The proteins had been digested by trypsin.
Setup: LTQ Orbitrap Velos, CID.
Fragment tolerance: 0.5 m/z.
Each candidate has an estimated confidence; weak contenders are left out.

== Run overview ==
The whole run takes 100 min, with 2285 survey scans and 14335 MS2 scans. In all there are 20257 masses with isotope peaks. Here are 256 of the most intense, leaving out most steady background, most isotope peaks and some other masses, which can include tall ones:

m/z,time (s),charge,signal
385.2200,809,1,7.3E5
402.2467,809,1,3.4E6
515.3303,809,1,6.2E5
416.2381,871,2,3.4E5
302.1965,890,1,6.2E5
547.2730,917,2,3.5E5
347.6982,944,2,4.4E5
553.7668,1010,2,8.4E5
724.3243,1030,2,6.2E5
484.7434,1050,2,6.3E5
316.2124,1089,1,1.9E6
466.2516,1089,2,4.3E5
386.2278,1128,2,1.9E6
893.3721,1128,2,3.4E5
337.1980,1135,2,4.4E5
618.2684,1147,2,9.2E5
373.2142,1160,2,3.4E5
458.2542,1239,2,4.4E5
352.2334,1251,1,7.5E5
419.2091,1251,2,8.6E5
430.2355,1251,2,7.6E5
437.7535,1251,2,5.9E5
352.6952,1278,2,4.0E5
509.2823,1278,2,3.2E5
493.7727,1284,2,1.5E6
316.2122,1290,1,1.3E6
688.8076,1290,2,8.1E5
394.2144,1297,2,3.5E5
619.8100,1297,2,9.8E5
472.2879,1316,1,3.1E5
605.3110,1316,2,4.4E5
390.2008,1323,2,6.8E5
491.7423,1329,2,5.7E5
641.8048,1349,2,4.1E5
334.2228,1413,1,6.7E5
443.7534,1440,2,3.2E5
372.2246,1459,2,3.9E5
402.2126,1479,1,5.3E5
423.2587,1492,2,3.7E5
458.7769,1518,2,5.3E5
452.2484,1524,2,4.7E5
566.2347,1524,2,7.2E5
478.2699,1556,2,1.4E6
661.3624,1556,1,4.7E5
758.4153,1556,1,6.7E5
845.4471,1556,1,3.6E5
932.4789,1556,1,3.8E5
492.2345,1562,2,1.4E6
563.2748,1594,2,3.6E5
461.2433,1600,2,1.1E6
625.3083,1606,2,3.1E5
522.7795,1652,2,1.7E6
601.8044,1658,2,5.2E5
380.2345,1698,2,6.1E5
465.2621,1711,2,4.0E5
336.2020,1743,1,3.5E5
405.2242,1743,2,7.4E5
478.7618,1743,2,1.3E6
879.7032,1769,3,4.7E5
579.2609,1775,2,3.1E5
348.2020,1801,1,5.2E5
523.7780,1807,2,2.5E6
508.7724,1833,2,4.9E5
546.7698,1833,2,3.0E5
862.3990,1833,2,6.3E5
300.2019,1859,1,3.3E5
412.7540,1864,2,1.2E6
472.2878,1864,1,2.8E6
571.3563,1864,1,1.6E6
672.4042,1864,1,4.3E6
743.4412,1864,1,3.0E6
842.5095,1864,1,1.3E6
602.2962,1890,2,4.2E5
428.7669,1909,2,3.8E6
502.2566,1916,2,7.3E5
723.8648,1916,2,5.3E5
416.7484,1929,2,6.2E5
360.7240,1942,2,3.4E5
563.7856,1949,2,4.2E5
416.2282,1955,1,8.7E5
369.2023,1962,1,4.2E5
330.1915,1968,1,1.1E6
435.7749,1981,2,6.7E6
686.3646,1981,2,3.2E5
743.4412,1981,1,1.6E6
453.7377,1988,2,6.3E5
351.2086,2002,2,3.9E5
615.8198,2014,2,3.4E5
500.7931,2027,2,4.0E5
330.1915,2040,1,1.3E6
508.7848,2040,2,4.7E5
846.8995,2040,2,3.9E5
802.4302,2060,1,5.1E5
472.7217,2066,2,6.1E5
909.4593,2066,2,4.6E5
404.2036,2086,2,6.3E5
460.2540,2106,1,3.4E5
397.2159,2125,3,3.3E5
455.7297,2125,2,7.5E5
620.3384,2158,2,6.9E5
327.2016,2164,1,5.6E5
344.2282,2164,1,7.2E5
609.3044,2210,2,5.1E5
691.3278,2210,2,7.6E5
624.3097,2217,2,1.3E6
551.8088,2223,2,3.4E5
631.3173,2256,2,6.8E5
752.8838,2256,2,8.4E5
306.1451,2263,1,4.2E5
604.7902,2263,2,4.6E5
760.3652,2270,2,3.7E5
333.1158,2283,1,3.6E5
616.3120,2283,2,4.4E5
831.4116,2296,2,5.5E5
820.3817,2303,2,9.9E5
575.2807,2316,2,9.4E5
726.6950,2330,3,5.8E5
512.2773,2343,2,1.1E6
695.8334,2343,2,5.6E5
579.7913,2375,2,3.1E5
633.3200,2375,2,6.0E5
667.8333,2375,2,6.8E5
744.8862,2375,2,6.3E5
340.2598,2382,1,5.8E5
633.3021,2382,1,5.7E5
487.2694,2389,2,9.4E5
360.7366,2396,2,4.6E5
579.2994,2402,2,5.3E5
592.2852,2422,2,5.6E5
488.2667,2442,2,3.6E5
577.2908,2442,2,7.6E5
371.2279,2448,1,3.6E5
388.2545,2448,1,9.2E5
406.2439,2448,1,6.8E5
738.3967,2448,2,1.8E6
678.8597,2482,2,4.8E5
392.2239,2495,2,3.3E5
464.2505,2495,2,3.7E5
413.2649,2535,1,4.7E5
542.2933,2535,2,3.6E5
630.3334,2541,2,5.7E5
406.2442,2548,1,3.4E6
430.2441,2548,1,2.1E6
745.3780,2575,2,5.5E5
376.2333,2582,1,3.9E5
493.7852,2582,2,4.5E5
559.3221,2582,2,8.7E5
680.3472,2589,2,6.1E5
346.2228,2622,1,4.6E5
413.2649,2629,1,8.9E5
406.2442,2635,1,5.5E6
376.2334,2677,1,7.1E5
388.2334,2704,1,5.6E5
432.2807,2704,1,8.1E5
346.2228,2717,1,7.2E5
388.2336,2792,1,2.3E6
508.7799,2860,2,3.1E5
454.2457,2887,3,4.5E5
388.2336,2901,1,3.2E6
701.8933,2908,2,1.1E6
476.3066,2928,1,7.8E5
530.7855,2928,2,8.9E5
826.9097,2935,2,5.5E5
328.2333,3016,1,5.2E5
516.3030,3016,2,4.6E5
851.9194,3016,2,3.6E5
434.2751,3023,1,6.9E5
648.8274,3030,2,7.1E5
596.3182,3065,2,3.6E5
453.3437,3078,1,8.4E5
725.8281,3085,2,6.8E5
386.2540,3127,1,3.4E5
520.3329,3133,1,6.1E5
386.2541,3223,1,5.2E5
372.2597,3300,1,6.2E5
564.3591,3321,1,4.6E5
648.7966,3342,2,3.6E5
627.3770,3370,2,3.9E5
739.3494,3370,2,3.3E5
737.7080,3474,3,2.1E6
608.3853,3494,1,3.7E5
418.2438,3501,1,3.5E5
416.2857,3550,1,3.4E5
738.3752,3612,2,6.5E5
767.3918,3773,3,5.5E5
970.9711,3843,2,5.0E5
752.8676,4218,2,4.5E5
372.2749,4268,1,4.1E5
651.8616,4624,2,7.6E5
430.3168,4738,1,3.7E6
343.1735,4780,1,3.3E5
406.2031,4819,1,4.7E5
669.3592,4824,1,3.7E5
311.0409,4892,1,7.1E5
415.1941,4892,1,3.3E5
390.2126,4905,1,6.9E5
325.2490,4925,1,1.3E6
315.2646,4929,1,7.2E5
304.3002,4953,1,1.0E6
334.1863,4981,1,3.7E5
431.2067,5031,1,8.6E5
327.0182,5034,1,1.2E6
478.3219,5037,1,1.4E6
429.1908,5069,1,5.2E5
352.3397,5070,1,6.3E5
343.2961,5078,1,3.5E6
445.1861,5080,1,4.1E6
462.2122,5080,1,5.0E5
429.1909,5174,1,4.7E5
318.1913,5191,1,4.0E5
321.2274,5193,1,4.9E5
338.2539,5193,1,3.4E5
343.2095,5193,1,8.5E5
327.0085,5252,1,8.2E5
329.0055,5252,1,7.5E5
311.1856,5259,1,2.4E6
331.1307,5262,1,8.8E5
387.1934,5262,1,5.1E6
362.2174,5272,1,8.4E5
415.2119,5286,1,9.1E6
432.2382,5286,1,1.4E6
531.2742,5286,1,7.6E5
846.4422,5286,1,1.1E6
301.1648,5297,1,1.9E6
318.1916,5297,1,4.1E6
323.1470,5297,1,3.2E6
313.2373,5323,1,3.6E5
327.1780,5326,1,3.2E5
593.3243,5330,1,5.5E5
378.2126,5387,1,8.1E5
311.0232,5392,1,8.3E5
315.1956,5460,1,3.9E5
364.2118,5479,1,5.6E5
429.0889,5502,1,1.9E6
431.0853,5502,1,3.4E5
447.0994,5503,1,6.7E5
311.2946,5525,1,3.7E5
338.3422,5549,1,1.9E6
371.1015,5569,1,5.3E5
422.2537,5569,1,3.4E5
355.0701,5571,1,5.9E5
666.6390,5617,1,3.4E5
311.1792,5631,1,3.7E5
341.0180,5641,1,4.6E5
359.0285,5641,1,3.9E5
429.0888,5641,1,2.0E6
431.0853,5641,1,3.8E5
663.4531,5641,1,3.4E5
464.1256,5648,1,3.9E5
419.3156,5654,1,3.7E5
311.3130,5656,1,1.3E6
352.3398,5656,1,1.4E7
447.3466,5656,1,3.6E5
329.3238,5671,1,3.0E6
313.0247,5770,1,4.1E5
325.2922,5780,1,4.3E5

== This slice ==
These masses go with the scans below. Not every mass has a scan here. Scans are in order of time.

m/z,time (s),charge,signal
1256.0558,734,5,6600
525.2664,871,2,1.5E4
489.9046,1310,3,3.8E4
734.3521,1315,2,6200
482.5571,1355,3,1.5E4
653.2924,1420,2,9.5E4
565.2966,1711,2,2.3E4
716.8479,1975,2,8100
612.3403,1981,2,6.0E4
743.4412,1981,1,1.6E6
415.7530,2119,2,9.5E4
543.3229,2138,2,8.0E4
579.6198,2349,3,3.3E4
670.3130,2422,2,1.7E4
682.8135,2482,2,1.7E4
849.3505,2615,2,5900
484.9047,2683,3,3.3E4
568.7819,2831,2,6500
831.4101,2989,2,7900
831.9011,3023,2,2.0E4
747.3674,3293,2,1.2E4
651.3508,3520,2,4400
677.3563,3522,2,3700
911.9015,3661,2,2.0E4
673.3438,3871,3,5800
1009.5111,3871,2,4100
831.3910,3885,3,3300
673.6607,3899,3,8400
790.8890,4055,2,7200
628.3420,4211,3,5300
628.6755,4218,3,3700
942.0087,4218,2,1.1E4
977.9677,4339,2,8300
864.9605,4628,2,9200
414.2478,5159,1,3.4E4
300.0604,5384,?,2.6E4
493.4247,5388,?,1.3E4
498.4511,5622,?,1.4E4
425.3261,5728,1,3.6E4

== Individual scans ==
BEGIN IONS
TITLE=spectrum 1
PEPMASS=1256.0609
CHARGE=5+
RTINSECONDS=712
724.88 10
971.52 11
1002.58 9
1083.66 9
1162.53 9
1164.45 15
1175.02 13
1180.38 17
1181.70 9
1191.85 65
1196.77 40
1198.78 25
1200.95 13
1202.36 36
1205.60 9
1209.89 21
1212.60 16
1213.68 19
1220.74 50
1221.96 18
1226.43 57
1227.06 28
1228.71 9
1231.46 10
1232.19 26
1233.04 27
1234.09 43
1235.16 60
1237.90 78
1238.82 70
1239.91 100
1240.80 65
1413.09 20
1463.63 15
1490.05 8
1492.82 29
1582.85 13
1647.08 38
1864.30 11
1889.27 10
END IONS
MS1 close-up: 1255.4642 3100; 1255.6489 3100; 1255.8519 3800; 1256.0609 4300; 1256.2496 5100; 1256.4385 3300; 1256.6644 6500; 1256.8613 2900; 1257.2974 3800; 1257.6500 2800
First choice: no reliable match

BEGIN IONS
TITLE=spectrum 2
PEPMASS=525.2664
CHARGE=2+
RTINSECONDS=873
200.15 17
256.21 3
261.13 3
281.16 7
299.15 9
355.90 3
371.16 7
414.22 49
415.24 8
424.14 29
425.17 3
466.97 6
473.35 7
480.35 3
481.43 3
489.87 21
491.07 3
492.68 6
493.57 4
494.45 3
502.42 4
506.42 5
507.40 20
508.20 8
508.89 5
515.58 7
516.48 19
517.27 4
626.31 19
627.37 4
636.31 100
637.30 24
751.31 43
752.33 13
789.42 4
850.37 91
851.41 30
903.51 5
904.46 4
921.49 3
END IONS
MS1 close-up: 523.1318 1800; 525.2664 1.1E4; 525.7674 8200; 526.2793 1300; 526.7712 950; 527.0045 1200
First choice: AKVDPDYNK (prob. 0.99)
Annotation: y2 = 261.13, y3 = 424.14, y5 = 636.31, y6 = 751.31, y7 = 850.37, y8²⁺ = 489.87, b2 = 200.15, b3 = 299.15, b4 = 414.22, b6 = 626.31, b7 = 789.42, b8 = 903.51, b3-H2O = 281.16, precursor-H2O²⁺ = 516.48, b4 M+1 = 415.24, y3 M+1 = 425.17, b6 M+1 = 627.37, y5 M+1 = 637.30, y6 M+1 = 752.33, y7 M+1 = 851.41

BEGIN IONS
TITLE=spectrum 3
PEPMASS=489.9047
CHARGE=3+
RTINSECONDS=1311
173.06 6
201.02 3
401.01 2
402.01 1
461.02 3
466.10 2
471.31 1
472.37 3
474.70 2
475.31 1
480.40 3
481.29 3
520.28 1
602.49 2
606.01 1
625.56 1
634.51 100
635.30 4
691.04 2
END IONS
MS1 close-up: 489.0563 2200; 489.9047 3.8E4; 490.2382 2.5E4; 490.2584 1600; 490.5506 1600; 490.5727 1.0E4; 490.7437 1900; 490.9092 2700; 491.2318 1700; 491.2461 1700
First choice: SLGM(ox)DQKDETSIK (prob. 0.90)
Annotation: y8²⁺ = 474.70, y11²⁺ = 634.51, y12²⁺ = 691.04, y12³⁺ = 461.02, b2 = 201.02, a2 = 173.06

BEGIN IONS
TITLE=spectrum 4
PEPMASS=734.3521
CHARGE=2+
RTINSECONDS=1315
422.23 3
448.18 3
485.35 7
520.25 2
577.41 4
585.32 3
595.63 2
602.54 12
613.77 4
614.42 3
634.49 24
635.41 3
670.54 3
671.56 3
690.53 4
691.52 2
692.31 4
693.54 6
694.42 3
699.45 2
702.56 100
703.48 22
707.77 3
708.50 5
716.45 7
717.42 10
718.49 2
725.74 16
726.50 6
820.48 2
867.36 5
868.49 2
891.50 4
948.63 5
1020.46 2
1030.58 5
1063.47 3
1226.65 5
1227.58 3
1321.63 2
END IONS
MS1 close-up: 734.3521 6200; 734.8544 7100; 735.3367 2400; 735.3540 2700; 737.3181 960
First choice: SLGM(ox)DQKDETSIK (prob. 0.99)
Annotation: y5 = 577.41, y7 = 820.48, y8 = 948.63, y11²⁺ = 634.49, b5 = 520.25, b8 = 891.50, b9 = 1020.46, b12 = 1321.63, precursor-H2O²⁺ = 725.74

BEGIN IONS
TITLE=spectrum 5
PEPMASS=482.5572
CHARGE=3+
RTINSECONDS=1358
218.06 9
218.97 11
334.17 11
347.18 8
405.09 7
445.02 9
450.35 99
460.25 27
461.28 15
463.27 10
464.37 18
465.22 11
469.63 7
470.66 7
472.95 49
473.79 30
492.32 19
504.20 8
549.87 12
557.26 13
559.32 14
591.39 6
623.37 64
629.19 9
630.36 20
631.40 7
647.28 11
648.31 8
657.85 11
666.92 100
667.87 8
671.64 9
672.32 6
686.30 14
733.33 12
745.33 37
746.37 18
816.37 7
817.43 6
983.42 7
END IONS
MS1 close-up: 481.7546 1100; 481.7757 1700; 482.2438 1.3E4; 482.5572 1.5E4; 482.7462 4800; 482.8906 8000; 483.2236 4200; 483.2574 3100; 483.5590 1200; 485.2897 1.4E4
First choice: ISM(ox)DPSIEGTHDK (prob. 0.99)
Annotation: y5 = 557.26, y6 = 686.30, y9 = 983.42, y9²⁺ = 492.32, y10²⁺ = 549.87, y11²⁺ = 623.37, y12²⁺ = 666.92, b4 = 463.27, b6 = 647.28, y12-H2O²⁺ = 657.85, b6-H2O = 629.19

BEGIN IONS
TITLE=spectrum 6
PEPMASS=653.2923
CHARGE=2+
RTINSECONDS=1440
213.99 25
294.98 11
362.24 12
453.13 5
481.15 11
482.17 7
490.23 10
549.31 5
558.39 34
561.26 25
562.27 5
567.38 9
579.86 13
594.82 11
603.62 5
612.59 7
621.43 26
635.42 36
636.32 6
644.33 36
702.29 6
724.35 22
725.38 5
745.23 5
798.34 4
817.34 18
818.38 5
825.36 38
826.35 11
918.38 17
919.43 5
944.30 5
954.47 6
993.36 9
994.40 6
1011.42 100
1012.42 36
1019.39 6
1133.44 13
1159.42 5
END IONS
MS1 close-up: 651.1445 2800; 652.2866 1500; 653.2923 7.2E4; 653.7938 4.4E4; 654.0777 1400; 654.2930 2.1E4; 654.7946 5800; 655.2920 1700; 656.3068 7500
First choice: FM(ox)GETYAQSQK (prob. 0.99)
Annotation: y3 = 362.24, y4 = 490.23, y5 = 561.26, y6 = 724.35, y7 = 825.36, y8 = 954.47, y9 = 1011.42, y10²⁺ = 579.86, b2 = 294.98, b4 = 481.15, b6 = 745.23, b8 = 944.30, b10 = 1159.42, y9-H2O = 993.36, b7-H2O = 798.34, a4 = 453.13, precursor-H2O²⁺ = 644.33, y5 M+1 = 562.27, y6 M+1 = 725.38, y7 M+1 = 826.35, y9 M+1 = 1012.42

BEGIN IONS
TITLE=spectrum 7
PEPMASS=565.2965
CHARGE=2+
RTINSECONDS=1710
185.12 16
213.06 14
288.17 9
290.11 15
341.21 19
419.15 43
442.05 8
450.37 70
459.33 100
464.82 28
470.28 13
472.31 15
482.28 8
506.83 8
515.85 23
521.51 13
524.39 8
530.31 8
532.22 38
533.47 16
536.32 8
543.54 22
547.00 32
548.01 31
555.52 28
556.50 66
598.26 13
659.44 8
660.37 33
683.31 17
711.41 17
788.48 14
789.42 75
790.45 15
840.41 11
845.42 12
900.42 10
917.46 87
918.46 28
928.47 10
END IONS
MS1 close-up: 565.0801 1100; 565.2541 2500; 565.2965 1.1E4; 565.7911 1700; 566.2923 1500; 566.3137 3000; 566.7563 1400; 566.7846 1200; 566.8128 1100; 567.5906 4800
First choice: VIQEQIEDR (prob. 0.99)
Annotation: y2 = 290.11, y3 = 419.15, y4 = 532.22, y5 = 660.37, y6 = 789.42, y7 = 917.46, y7²⁺ = 459.33, y8²⁺ = 515.85, b2 = 213.06, b3 = 341.21, b4 = 470.28, b5 = 598.26, b6 = 711.41, b7 = 840.41, y7-NH3 = 900.42, y7-H2O²⁺ = 450.37, y8-H2O²⁺ = 506.83, a2 = 185.12, precursor-H2O²⁺ = 556.50, y6 M+1 = 790.45, y7 M+1 = 918.46

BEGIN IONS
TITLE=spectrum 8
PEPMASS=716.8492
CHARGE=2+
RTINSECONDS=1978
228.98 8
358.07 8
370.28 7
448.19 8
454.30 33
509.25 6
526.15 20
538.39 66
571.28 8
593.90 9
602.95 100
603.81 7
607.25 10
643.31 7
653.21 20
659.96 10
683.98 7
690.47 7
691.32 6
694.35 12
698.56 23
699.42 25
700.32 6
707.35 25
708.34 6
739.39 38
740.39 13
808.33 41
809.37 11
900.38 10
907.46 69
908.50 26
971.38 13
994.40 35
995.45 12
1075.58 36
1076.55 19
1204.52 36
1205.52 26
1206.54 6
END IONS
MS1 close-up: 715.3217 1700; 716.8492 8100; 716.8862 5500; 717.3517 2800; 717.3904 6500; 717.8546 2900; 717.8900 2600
First choice: NNPISVTTDADGTK (prob. 0.90)
Annotation: y7 = 707.35, y8 = 808.33, y9 = 907.46, y9²⁺ = 454.30, y10 = 994.40, y12 = 1204.52, y12²⁺ = 602.95, y13²⁺ = 659.96, b2 = 228.98, b5 = 526.15, y12-H2O²⁺ = 593.90, b5-NH3 = 509.25, b6-H2O = 607.25, y9 M+1 = 908.50, y12 M+1 = 1205.52

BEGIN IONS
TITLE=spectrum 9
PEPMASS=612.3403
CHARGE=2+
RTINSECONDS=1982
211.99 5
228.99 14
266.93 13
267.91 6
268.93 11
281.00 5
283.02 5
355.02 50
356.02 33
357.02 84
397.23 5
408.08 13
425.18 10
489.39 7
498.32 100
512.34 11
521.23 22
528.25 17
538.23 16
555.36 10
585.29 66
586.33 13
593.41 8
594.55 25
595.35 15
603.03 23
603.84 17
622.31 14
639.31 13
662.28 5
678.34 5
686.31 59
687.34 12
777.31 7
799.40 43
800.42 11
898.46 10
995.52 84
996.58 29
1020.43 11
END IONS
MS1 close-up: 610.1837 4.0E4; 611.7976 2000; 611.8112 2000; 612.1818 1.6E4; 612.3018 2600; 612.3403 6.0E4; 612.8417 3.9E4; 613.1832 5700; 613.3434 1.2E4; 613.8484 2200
First choice: NNPVLTGPAGVGK (prob. 0.99)
Annotation: y6 = 528.25, y7 = 585.29, y8 = 686.31, y9 = 799.40, y10 = 898.46, y11 = 995.52, y11²⁺ = 498.32, y12²⁺ = 555.36, b2 = 228.99, b4 = 425.18, b5 = 538.23, b6 = 639.31, b11 = 1020.43, y11-H2O²⁺ = 489.39, b2-NH3 = 211.99, b4-NH3 = 408.08, b5-NH3 = 521.23, b6-NH3 = 622.31, b7-H2O = 678.34, a4 = 397.23, y7 M+1 = 586.33, y8 M+1 = 687.34, y9 M+1 = 800.42, y11 M+1 = 996.58

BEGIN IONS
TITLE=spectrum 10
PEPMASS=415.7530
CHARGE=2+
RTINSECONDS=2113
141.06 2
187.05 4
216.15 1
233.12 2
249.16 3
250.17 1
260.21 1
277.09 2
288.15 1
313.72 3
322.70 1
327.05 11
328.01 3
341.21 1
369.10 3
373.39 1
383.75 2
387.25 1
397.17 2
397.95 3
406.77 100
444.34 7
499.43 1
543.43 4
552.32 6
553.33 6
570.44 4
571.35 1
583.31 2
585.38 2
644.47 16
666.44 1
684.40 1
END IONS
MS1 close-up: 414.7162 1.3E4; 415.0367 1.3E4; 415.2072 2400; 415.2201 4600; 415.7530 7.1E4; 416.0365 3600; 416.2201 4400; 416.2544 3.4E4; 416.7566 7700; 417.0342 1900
First choice: ADTVAILK (prob. 0.95)
Annotation: y4 = 444.34, y5 = 543.43, y6 = 644.47, b2 = 187.05, b4 = 387.25, b7 = 684.40, y6-H2O²⁺ = 313.72, b4-H2O = 369.10, b6-H2O = 553.33, precursor-H2O²⁺ = 406.77

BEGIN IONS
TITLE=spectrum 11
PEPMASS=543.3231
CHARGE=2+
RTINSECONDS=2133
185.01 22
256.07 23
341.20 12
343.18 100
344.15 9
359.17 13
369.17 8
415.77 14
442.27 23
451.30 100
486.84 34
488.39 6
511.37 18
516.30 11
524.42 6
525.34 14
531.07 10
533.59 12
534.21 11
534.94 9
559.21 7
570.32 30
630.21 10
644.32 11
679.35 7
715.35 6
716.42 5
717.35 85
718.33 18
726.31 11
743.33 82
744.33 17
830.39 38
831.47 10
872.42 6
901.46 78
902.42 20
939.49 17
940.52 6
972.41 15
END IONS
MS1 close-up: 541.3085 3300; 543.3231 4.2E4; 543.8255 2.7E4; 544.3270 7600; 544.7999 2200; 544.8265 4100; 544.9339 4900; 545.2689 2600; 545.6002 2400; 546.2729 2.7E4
First choice: IAALM(ox)QVPVK (prob. 0.50); LAALM(ox)QVPVK (prob. 0.50)
Annotation, assuming the first: y3 = 343.18, y4 = 442.27, y5 = 570.32, y6 = 717.35, y6²⁺ = 359.17, y7 = 830.39, y7²⁺ = 415.77, y8 = 901.46, y8²⁺ = 451.30, y9 = 972.41, y9²⁺ = 486.84, b2 = 185.01, b3 = 256.07, b4 = 369.17, b5 = 516.30, b6 = 644.32, b7 = 743.33, b9 = 939.49, b7-NH3 = 726.31, a4 = 341.20, a5 = 488.39, a7 = 715.35, precursor-H2O²⁺ = 534.21, y6 M+1 = 718.33, b7 M+1 = 744.33, y7 M+1 = 831.47, y8 M+1 = 902.42, b9 M+1 = 940.52

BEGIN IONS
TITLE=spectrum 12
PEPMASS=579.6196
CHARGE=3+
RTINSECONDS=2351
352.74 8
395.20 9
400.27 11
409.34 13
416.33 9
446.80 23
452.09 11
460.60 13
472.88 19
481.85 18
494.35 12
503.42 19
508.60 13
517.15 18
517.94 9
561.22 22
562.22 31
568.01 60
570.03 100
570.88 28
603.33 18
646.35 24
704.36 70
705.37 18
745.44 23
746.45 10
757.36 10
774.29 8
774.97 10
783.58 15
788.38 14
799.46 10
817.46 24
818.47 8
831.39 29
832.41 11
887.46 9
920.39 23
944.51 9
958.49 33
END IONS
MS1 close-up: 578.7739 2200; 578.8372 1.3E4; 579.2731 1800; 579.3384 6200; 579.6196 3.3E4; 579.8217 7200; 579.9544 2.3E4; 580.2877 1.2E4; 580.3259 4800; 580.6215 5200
First choice: GNDIKNDYLTNNIDK (prob. 0.90)
Annotation: y5 = 603.33, y6 = 704.36, y6²⁺ = 352.74, y7 = 817.46, y7²⁺ = 409.34, y11³⁺ = 446.80, y13²⁺ = 783.58, b4 = 400.27, b7 = 757.36, b8 = 920.39, b8²⁺ = 460.60, b10²⁺ = 568.01, y13-H2O²⁺ = 774.29, y6 M+1 = 705.37, y7 M+1 = 818.47

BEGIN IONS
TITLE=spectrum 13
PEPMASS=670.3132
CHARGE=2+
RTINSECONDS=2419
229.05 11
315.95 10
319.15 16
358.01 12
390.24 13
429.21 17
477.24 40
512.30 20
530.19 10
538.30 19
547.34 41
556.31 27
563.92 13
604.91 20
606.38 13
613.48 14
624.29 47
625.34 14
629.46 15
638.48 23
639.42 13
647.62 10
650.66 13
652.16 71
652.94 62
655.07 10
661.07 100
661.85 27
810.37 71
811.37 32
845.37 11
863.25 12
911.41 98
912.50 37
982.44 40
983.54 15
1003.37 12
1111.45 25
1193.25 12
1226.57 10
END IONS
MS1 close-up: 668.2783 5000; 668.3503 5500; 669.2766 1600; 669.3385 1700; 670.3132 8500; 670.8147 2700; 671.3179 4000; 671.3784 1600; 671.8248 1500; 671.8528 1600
First choice: IDEATWM(ox)SAATK (prob. 0.99)
Annotation: y3 = 319.15, y4 = 390.24, y5 = 477.24, y6 = 624.29, y7 = 810.37, y8 = 911.41, y9 = 982.44, y10 = 1111.45, y10²⁺ = 556.31, y11 = 1226.57, b2 = 229.05, b3 = 358.01, b4 = 429.21, b5 = 530.19, b7 = 863.25, y10-H2O²⁺ = 547.34, y11-H2O²⁺ = 604.91, b5-H2O = 512.30, b7-H2O = 845.37, b9-H2O = 1003.37, precursor-H2O²⁺ = 661.07, y6 M+1 = 625.34, y7 M+1 = 811.37, y8 M+1 = 912.50, y9 M+1 = 983.54

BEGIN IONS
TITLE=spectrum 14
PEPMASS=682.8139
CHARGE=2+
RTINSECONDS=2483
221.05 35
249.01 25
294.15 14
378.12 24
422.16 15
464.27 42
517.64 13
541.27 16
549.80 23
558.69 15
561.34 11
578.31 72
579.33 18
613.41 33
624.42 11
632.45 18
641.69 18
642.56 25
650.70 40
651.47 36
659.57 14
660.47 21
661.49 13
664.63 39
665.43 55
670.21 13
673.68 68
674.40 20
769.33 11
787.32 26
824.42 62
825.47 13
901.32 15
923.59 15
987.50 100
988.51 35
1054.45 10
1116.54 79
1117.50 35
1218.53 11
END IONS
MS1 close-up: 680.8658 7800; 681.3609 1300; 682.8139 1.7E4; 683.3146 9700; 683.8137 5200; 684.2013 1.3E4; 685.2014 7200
First choice: TFEYM(ox)VNGIM(ox)K (prob. 0.99)
Annotation: y2 = 294.15, y4 = 464.27, y5 = 578.31, y7 = 824.42, y8 = 987.50, y9 = 1116.54, y9²⁺ = 558.69, y10²⁺ = 632.45, b2 = 249.01, b3 = 378.12, b4 = 541.27, b6 = 787.32, b7 = 901.32, b10 = 1218.53, y5-NH3 = 561.34, y9-H2O²⁺ = 549.80, b5-H2O = 670.21, b6-H2O = 769.33, b9-NH3 = 1054.45, a2 = 221.05, precursor-H2O²⁺ = 673.68, y5 M+1 = 579.33, y7 M+1 = 825.47, y8 M+1 = 988.51, y9 M+1 = 1117.50

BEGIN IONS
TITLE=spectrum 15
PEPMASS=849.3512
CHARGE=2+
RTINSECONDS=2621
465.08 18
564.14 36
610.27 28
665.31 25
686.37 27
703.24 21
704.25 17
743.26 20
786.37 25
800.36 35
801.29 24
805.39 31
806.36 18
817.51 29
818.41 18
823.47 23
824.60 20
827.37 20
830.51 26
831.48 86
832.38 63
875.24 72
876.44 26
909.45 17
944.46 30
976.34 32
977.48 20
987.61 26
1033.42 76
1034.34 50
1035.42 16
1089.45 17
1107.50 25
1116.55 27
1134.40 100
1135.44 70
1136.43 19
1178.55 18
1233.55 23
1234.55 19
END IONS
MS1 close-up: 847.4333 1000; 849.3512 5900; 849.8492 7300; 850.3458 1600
First choice: GDYEVTGTGDYDYSR (prob. 0.99)
Annotation: y5 = 703.24, y7 = 875.24, y8 = 976.34, y9 = 1033.42, y10 = 1134.40, y11 = 1233.55, b4 = 465.08, b5 = 564.14, b6 = 665.31, b8 = 823.47, b8-H2O = 805.39, b8-H2O M+1 = 806.36, y8 M+1 = 977.48, y9 M+1 = 1034.34, y10 M+1 = 1135.44, y11 M+1 = 1234.55

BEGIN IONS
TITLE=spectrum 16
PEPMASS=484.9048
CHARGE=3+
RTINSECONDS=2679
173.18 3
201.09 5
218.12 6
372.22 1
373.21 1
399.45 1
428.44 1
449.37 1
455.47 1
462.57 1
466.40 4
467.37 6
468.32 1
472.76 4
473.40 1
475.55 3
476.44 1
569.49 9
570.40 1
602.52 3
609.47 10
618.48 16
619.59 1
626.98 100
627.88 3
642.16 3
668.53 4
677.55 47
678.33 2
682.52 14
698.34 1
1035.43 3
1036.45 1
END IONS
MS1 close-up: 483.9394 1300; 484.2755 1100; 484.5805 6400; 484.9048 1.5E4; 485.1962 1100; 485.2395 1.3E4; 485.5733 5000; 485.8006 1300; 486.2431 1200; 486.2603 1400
First choice: VTDYYLDHLDAK (prob. 0.99)
Annotation: y2 = 218.12, y6 = 698.34, y9²⁺ = 569.49, y10²⁺ = 626.98, y11²⁺ = 677.55, b5 = 642.16, b10²⁺ = 618.48, y11-H2O²⁺ = 668.53, b10-H2O²⁺ = 609.47, a2 = 173.18

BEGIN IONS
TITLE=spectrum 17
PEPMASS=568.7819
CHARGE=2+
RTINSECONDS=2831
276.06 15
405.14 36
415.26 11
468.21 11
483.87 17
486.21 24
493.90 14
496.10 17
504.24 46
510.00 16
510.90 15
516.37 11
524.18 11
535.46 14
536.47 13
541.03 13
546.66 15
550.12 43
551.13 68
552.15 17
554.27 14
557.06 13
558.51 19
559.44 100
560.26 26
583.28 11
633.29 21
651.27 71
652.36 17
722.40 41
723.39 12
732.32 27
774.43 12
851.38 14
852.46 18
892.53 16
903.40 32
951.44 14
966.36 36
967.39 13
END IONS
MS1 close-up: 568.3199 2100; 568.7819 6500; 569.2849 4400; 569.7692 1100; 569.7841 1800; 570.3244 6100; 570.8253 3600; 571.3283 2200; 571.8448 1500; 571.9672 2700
First choice: GIDEAFVETR (prob. 0.99)
Annotation: y2 = 276.06, y3 = 405.14, y4 = 504.24, y5 = 651.27, y6 = 722.40, y7 = 851.38, y8 = 966.36, y8²⁺ = 483.87, b4 = 415.26, b5 = 486.21, b6 = 633.29, b7 = 732.32, b5-H2O = 468.21, precursor-H2O²⁺ = 559.44, y5 M+1 = 652.36, y6 M+1 = 723.39, y8 M+1 = 967.39

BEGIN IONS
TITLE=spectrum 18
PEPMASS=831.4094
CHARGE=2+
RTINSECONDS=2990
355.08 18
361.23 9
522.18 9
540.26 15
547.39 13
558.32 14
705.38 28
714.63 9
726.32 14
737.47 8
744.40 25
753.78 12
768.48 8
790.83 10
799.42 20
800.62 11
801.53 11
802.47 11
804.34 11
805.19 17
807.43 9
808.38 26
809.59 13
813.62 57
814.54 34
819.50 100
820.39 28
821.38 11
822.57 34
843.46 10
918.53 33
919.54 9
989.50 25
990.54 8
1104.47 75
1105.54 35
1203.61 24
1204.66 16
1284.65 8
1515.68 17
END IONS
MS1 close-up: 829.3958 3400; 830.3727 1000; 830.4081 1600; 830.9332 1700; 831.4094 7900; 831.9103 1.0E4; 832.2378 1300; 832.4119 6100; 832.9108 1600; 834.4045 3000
First choice: GVNSTVDAVNGTWDVK (prob. 0.99)
Annotation: y3 = 361.23, y4 = 547.39, y6 = 705.38, y7 = 819.50, y8 = 918.53, y9 = 989.50, y10 = 1104.47, y11 = 1203.61, b6 = 558.32, b8 = 744.40, b9 = 843.46, b15 = 1515.68, y7-NH3 = 802.47, b6-H2O = 540.26, b8-H2O = 726.32, b13-NH3 = 1284.65, precursor-H2O²⁺ = 822.57, y7 M+1 = 820.39, y8 M+1 = 919.54, y9 M+1 = 990.54, y10 M+1 = 1105.54, y11 M+1 = 1204.66

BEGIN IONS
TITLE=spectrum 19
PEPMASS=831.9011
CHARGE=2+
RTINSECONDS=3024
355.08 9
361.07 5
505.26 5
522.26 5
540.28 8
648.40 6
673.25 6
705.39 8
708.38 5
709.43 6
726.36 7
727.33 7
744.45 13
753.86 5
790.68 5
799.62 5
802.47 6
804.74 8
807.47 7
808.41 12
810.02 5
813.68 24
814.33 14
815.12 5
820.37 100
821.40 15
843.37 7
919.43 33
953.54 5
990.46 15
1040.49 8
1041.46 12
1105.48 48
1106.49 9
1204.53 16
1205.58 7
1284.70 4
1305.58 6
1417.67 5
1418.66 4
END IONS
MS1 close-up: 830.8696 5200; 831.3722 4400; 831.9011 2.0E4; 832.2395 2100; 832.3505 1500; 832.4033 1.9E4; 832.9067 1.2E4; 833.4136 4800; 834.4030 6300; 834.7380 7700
Against scan 18, the neutral mass is about 0.98 Da heavier. The peaks in common include that scan's b8, b9, y3 and y6.
First choice: GVNSTVDAVN(deam)GTWDVK (prob. 0.98)
Annotation: y3 = 361.07, y5 = 648.40, y6 = 705.39, y7 = 820.37, y8 = 919.43, y9 = 990.46, y10 = 1105.48, y11 = 1204.53, y12 = 1305.58, y14²⁺ = 753.86, b7 = 673.25, b8 = 744.45, b9 = 843.37, b14 = 1417.67, y7-H2O = 802.47, b6-H2O = 540.28, b8-H2O = 726.36, b8-NH3 = 727.33, b13-H2O = 1284.70, y7 M+1 = 821.40, y10 M+1 = 1106.49, y11 M+1 = 1205.58, b14 M+1 = 1418.66

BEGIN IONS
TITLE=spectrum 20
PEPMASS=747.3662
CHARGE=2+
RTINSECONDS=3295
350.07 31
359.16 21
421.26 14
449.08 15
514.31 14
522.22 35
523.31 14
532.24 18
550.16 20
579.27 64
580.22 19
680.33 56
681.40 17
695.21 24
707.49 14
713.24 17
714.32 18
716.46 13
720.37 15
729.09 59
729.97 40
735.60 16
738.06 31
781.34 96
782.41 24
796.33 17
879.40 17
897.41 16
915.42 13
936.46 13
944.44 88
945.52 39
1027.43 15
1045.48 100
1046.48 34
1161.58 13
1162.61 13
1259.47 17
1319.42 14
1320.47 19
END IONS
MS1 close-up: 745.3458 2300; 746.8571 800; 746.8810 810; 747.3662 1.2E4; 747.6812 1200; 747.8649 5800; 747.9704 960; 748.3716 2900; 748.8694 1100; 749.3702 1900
First choice: SFDVTYTTGYAIR (prob. 0.99)
Annotation: y3 = 359.16, y4 = 522.22, y5 = 579.27, y6 = 680.33, y7 = 781.34, y8 = 944.44, y9 = 1045.48, y11 = 1259.47, b3 = 350.07, b4 = 449.08, b5 = 550.16, b6 = 713.24, b8 = 915.42, b12 = 1319.42, y9-H2O = 1027.43, y9-H2O²⁺ = 514.31, b5-H2O = 532.24, b6-H2O = 695.21, b7-H2O = 796.33, b8-H2O = 897.41, precursor-H2O²⁺ = 738.06, y5 M+1 = 580.22, y6 M+1 = 681.40, y7 M+1 = 782.41, y8 M+1 = 945.52, y9 M+1 = 1046.48

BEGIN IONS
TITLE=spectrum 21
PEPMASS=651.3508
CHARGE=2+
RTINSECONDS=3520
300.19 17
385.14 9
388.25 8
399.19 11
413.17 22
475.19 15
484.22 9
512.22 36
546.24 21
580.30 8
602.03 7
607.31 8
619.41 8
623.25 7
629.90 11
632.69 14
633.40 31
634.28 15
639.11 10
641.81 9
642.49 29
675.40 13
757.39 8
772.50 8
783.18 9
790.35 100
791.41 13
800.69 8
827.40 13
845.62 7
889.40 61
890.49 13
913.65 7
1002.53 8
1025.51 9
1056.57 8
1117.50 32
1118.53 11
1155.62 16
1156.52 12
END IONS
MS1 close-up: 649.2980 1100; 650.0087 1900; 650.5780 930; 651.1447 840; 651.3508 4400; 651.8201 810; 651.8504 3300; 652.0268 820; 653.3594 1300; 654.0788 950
First choice: AIDLVDEASAAVK (prob. 0.99)
Annotation: y4 = 388.25, y5 = 475.19, y6 = 546.24, y7 = 675.40, y8 = 790.35, y9 = 889.40, y10 = 1002.53, y11 = 1117.50, b3 = 300.19, b4 = 413.17, b5 = 512.22, b8 = 827.40, b11 = 1056.57, b12 = 1155.62, a4 = 385.14, a5 = 484.22, precursor-H2O²⁺ = 642.49, y8 M+1 = 791.41, y9 M+1 = 890.49, y11 M+1 = 1118.53, b12 M+1 = 1156.52

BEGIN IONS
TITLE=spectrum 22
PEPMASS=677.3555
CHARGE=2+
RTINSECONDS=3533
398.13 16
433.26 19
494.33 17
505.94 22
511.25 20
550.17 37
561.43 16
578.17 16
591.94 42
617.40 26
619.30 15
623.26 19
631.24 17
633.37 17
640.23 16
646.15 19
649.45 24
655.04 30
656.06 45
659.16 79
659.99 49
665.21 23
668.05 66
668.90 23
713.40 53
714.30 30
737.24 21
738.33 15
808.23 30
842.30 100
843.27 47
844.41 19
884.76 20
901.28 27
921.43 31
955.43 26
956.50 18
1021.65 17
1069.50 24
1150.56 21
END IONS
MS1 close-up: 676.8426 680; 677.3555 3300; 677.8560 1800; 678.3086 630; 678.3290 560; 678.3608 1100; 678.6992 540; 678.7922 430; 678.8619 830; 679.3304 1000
First choice: LGLNLEYDM(ox)LR isolated at M+1 (prob. 0.90)
Annotation: y4 = 550.17, y5 = 713.40, y6 = 842.30, y7 = 955.43, y8 = 1069.50, y9²⁺ = 591.94, b4 = 398.13, b5 = 511.25, b6 = 640.23, b5-NH3 = 494.33, b6-NH3 = 623.26, a10 = 1150.56, precursor-H2O²⁺ = 668.05, y5 M+1 = 714.30, y6 M+1 = 843.27, y7 M+1 = 956.50

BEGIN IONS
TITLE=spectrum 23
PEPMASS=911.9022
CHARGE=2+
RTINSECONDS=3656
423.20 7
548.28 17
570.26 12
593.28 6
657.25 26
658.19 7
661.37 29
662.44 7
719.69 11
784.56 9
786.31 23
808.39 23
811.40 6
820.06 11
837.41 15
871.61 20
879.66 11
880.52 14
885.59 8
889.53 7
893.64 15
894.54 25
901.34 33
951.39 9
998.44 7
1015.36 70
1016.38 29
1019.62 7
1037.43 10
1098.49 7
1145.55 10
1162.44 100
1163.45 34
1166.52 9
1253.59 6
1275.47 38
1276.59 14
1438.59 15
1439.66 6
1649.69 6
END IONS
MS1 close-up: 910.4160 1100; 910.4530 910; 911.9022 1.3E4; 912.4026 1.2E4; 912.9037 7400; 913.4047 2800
First choice: ALAEYLFNDESM(ox)M(ox)TR (prob. 0.99)
Annotation: y3 = 423.20, y4 = 570.26, y5 = 657.25, y6 = 786.31, y7 = 901.34, y8 = 1015.36, y9 = 1162.44, y10 = 1275.47, y11 = 1438.59, y11²⁺ = 719.69, y12²⁺ = 784.56, y13²⁺ = 820.06, b5 = 548.28, b6 = 661.37, b7 = 808.39, b9 = 1037.43, b10 = 1166.52, b11 = 1253.59, y8-NH3 = 998.44, b9-H2O = 1019.62, a8 = 894.54, y5 M+1 = 658.19, b6 M+1 = 662.44, y8 M+1 = 1016.38, y9 M+1 = 1163.45, y10 M+1 = 1276.59, y11 M+1 = 1439.66

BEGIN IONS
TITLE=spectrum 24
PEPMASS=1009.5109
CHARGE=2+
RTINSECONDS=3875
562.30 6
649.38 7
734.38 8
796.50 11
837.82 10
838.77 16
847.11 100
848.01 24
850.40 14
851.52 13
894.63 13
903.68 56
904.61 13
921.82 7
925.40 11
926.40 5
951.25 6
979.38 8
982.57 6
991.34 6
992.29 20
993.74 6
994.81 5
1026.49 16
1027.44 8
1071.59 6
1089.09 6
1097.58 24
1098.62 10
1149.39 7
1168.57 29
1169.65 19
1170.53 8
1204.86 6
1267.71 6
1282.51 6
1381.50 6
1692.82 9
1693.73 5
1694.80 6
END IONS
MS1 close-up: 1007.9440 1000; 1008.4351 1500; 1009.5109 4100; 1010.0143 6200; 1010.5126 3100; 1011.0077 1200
First choice: IVLPVDNVAATEFSNDASR (prob. 0.99)
Annotation: y5 = 562.30, y6 = 649.38, y7 = 796.50, y8 = 925.40, y9 = 1026.49, y10 = 1097.58, y11 = 1168.57, y12 = 1267.71, y13 = 1381.50, y16 = 1692.82, y16²⁺ = 847.11, y17²⁺ = 903.68, b8 = 850.40, b9 = 921.82, y17-H2O²⁺ = 894.63, b7-NH3 = 734.38, b12-H2O = 1204.86, y8 M+1 = 926.40, y9 M+1 = 1027.44, y10 M+1 = 1098.62, y11 M+1 = 1169.65, y16 M+1 = 1693.73

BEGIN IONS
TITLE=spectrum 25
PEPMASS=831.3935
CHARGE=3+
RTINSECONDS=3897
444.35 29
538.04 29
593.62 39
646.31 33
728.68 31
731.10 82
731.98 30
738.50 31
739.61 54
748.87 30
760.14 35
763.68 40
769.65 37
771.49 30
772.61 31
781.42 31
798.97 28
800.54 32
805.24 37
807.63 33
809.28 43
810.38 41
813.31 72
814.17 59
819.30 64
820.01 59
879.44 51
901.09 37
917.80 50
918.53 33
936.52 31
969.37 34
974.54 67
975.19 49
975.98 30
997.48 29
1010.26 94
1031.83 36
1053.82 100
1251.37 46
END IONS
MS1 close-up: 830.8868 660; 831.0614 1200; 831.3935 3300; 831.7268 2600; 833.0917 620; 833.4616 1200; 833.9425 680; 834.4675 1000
First choice: DAAQSALDELKAAQEANNLEDM(ox)K isolated at M+1 (prob. 0.90)
Annotation: y4 = 538.04, y7 = 879.44, y13²⁺ = 739.61, y16²⁺ = 917.80, y17²⁺ = 974.54, y18²⁺ = 1010.26, y19²⁺ = 1053.82, b15²⁺ = 771.49, b10-NH3 = 997.48

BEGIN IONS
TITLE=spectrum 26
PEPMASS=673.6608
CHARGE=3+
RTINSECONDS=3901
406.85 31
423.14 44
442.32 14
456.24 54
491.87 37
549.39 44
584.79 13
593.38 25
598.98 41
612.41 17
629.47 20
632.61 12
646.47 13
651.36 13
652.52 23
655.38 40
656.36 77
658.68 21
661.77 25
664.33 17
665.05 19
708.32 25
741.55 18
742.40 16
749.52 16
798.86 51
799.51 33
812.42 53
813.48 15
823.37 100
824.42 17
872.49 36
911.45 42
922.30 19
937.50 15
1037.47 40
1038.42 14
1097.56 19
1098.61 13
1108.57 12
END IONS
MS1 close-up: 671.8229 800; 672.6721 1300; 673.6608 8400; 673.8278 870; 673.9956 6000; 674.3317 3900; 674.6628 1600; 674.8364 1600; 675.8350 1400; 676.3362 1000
First choice: RNDLIEAVADVDDGIM(ox)EK (prob. 0.99)
Annotation: y3 = 423.14, y5 = 593.38, y6 = 708.32, y7 = 823.37, y8 = 922.30, y9 = 1037.47, y10 = 1108.57, b5 = 612.41, b7 = 812.42, b7²⁺ = 406.85, b8 = 911.45, b8²⁺ = 456.24, b9²⁺ = 491.87, b10 = 1097.56, b10²⁺ = 549.39, b11²⁺ = 598.98, b12²⁺ = 656.36, b15²⁺ = 798.86, b16²⁺ = 872.49, b7 M+1 = 813.48, y7 M+1 = 824.42, y9 M+1 = 1038.42, b10 M+1 = 1098.61

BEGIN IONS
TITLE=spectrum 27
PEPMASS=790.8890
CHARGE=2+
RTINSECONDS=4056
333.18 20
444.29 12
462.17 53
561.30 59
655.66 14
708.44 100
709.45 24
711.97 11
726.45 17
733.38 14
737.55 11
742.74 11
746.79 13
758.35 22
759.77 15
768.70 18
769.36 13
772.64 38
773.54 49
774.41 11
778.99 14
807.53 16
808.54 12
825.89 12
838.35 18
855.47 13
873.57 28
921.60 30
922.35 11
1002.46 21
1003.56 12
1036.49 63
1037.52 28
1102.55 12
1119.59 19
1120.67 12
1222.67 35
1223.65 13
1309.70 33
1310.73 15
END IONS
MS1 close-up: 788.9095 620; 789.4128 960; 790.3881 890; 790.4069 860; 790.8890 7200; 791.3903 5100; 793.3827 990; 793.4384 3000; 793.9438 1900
First choice: GTISWDNVFVETGR (prob. 0.99)
Annotation: y3 = 333.18, y4 = 462.17, y5 = 561.30, y6 = 708.44, y7 = 807.53, y8 = 921.60, y9 = 1036.49, y10 = 1222.67, y11 = 1309.70, y11²⁺ = 655.66, y12²⁺ = 711.97, b8 = 873.57, b10 = 1119.59, y4-H2O = 444.29, b8-H2O = 855.47, b9-H2O = 1002.46, b10-NH3 = 1102.55, y6 M+1 = 709.45, y9 M+1 = 1037.52, b10 M+1 = 1120.67, y10 M+1 = 1223.65, y11 M+1 = 1310.73

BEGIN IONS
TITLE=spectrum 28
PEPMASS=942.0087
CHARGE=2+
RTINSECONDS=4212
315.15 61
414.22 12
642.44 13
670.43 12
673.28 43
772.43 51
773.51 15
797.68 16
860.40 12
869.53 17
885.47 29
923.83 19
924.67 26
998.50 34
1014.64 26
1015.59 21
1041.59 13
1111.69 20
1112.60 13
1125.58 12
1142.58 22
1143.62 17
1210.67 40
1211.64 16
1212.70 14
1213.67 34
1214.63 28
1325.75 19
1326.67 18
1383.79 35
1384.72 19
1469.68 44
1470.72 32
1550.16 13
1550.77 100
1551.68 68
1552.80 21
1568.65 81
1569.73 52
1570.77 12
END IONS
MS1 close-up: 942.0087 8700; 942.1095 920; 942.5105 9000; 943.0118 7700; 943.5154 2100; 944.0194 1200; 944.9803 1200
First choice: TAVVEGLAQEIVDGSVPAK (prob. 0.99)
Annotation: y3 = 315.15, y4 = 414.22, y7 = 673.28, y8 = 772.43, y9 = 885.47, y10 = 1014.64, y11 = 1142.58, y12 = 1213.67, y13 = 1326.67, y14 = 1383.79, b7 = 670.43, b9 = 869.53, b10 = 998.50, b11 = 1111.69, b12 = 1210.67, b13 = 1325.75, b15 = 1469.68, y11-NH3 = 1125.58, b16-H2O = 1550.77, a7 = 642.44, y8 M+1 = 773.51, y10 M+1 = 1015.59, b11 M+1 = 1112.60, y11 M+1 = 1143.62, b12 M+1 = 1211.64, y12 M+1 = 1214.63, y14 M+1 = 1384.72, b15 M+1 = 1470.72, b16-H2O M+1 = 1551.68

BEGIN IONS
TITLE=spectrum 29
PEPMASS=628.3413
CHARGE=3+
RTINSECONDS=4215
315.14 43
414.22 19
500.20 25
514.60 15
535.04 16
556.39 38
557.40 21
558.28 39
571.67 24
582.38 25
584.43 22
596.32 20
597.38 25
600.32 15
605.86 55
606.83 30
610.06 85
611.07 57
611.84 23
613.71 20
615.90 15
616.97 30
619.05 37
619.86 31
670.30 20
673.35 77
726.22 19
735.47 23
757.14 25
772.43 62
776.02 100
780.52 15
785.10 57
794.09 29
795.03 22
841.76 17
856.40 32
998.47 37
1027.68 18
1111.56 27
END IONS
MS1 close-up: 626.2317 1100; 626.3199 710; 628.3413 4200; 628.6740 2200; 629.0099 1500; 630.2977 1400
Same neutral mass as scan 28, at another charge and at about the same time. Recurring here: that scan's b7, b10, b11, y3, y4, y7 and y8.
First choice: TAVVEGLAQEIVDGSVPAK (prob. 0.99)
Annotation: y3 = 315.14, y4 = 414.22, y6 = 558.28, y7 = 673.35, y8 = 772.43, y11²⁺ = 571.67, y15²⁺ = 757.14, y17²⁺ = 856.40, b5 = 500.20, b7 = 670.30, b10 = 998.47, b11 = 1111.56, b11²⁺ = 556.39, b12²⁺ = 605.86, b15²⁺ = 735.47, b16²⁺ = 785.10, b16-H2O²⁺ = 776.02

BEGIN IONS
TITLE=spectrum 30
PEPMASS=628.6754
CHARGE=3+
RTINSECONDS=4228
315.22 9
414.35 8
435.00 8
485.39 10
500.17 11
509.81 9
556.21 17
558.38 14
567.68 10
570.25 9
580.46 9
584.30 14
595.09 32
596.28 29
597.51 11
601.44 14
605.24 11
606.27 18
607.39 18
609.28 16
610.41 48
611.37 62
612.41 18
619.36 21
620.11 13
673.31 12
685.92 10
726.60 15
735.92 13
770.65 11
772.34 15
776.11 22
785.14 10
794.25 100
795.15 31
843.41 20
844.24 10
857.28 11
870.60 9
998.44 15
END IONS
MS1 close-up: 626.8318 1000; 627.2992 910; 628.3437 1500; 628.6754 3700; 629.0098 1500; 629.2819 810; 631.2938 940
First choice: TAVVEGLAQEIVDGSVPAK isolated at M+1 (prob. 0.90)
Annotation: y3 = 315.22, y4 = 414.35, y6 = 558.38, y7 = 673.31, y8 = 772.34, y12²⁺ = 607.39, b5 = 500.17, b10 = 998.44, b11²⁺ = 556.21, b12²⁺ = 606.27, b16²⁺ = 785.14, b16-H2O²⁺ = 776.11

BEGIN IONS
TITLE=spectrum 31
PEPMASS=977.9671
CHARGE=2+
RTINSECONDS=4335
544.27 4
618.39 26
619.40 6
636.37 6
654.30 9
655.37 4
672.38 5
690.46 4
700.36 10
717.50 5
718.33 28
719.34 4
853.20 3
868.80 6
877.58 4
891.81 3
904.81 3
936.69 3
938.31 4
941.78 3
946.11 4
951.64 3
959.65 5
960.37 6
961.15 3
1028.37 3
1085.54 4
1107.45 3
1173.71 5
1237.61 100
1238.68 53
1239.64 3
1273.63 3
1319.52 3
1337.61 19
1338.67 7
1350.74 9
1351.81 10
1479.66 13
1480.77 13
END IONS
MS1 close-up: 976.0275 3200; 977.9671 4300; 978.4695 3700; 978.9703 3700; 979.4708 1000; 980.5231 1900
First choice: GDM(ox)GVEIPFM(ox)EVPFVQK (prob. 0.90)
Annotation: y5 = 618.39, y6 = 717.50, y10 = 1237.61, y11 = 1350.74, y12 = 1479.66, b7 = 718.33, b12 = 1337.61, b7-H2O = 700.36, b12-H2O = 1319.52, a7 = 690.46, b7 M+1 = 719.34, y10 M+1 = 1238.68, b12 M+1 = 1338.67, y12 M+1 = 1480.77

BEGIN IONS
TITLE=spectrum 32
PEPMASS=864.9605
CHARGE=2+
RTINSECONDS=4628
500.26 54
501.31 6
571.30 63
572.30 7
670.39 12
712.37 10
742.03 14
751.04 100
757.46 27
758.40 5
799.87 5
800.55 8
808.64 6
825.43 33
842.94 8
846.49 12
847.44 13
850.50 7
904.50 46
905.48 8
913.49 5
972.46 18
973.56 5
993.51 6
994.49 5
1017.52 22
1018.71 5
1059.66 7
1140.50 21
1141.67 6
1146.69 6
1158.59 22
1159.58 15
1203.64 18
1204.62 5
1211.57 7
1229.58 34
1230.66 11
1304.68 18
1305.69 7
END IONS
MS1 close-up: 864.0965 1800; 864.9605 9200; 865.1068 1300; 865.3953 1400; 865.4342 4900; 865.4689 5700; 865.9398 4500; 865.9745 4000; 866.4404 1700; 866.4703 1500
First choice: IDPVTGEIFSVAPLDR (prob. 0.99)
Annotation: y4 = 500.26, y5 = 571.30, y6 = 670.39, y7 = 757.46, y8 = 904.50, y9 = 1017.52, y10 = 1146.69, y11 = 1203.64, y12 = 1304.68, y14²⁺ = 751.04, y15²⁺ = 808.64, b7 = 712.37, b8 = 825.43, b9 = 972.46, b10 = 1059.66, b11 = 1158.59, b12 = 1229.58, y14-H2O²⁺ = 742.03, b11-H2O = 1140.50, b12-H2O = 1211.57, y4 M+1 = 501.31, y5 M+1 = 572.30, y7 M+1 = 758.40, y8 M+1 = 905.48, b9 M+1 = 973.56, y9 M+1 = 1018.71, b11-H2O M+1 = 1141.67, b11 M+1 = 1159.58, y11 M+1 = 1204.62, b12 M+1 = 1230.66, y12 M+1 = 1305.69

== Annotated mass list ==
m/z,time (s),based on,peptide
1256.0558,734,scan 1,unknown
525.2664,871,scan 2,AKVDPDYNK
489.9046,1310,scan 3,SLGM(ox)DQKDETSIK
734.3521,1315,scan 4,SLGM(ox)DQKDETSIK
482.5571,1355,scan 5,ISM(ox)DPSIEGTHDK
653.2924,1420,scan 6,FM(ox)GETYAQSQK
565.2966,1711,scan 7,VIQEQIEDR
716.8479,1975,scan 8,NNPISVTTDADGTK
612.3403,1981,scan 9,NNPVLTGPAGVGK
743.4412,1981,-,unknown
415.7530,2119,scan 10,ADTVAILK
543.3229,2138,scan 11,IAALM(ox)QVPVK (I or L uncertain)
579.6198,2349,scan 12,GNDIKNDYLTNNIDK
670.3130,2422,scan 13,IDEATWM(ox)SAATK
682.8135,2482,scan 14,TFEYM(ox)VNGIM(ox)K
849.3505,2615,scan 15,GDYEVTGTGDYDYSR
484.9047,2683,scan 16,VTDYYLDHLDAK
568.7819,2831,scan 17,GIDEAFVETR
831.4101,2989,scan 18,GVNSTVDAVNGTWDVK
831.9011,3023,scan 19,GVNSTVDAVN(deam)GTWDVK
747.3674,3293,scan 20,SFDVTYTTGYAIR
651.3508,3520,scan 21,AIDLVDEASAAVK
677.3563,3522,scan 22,LGLNLEYDM(ox)LR isolated at M+1
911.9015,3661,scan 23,ALAEYLFNDESM(ox)M(ox)TR
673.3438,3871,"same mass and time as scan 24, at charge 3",IVLPVDNVAATEFSNDASR
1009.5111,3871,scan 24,IVLPVDNVAATEFSNDASR
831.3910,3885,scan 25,DAAQSALDELKAAQEANNLEDM(ox)K isolated at M+1
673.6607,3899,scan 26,RNDLIEAVADVDDGIM(ox)EK
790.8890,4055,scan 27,GTISWDNVFVETGR
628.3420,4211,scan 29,TAVVEGLAQEIVDGSVPAK
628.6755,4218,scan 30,TAVVEGLAQEIVDGSVPAK isolated at M+1
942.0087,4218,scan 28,TAVVEGLAQEIVDGSVPAK
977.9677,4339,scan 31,GDM(ox)GVEIPFM(ox)EVPFVQK
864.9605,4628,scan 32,IDPVTGEIFSVAPLDR
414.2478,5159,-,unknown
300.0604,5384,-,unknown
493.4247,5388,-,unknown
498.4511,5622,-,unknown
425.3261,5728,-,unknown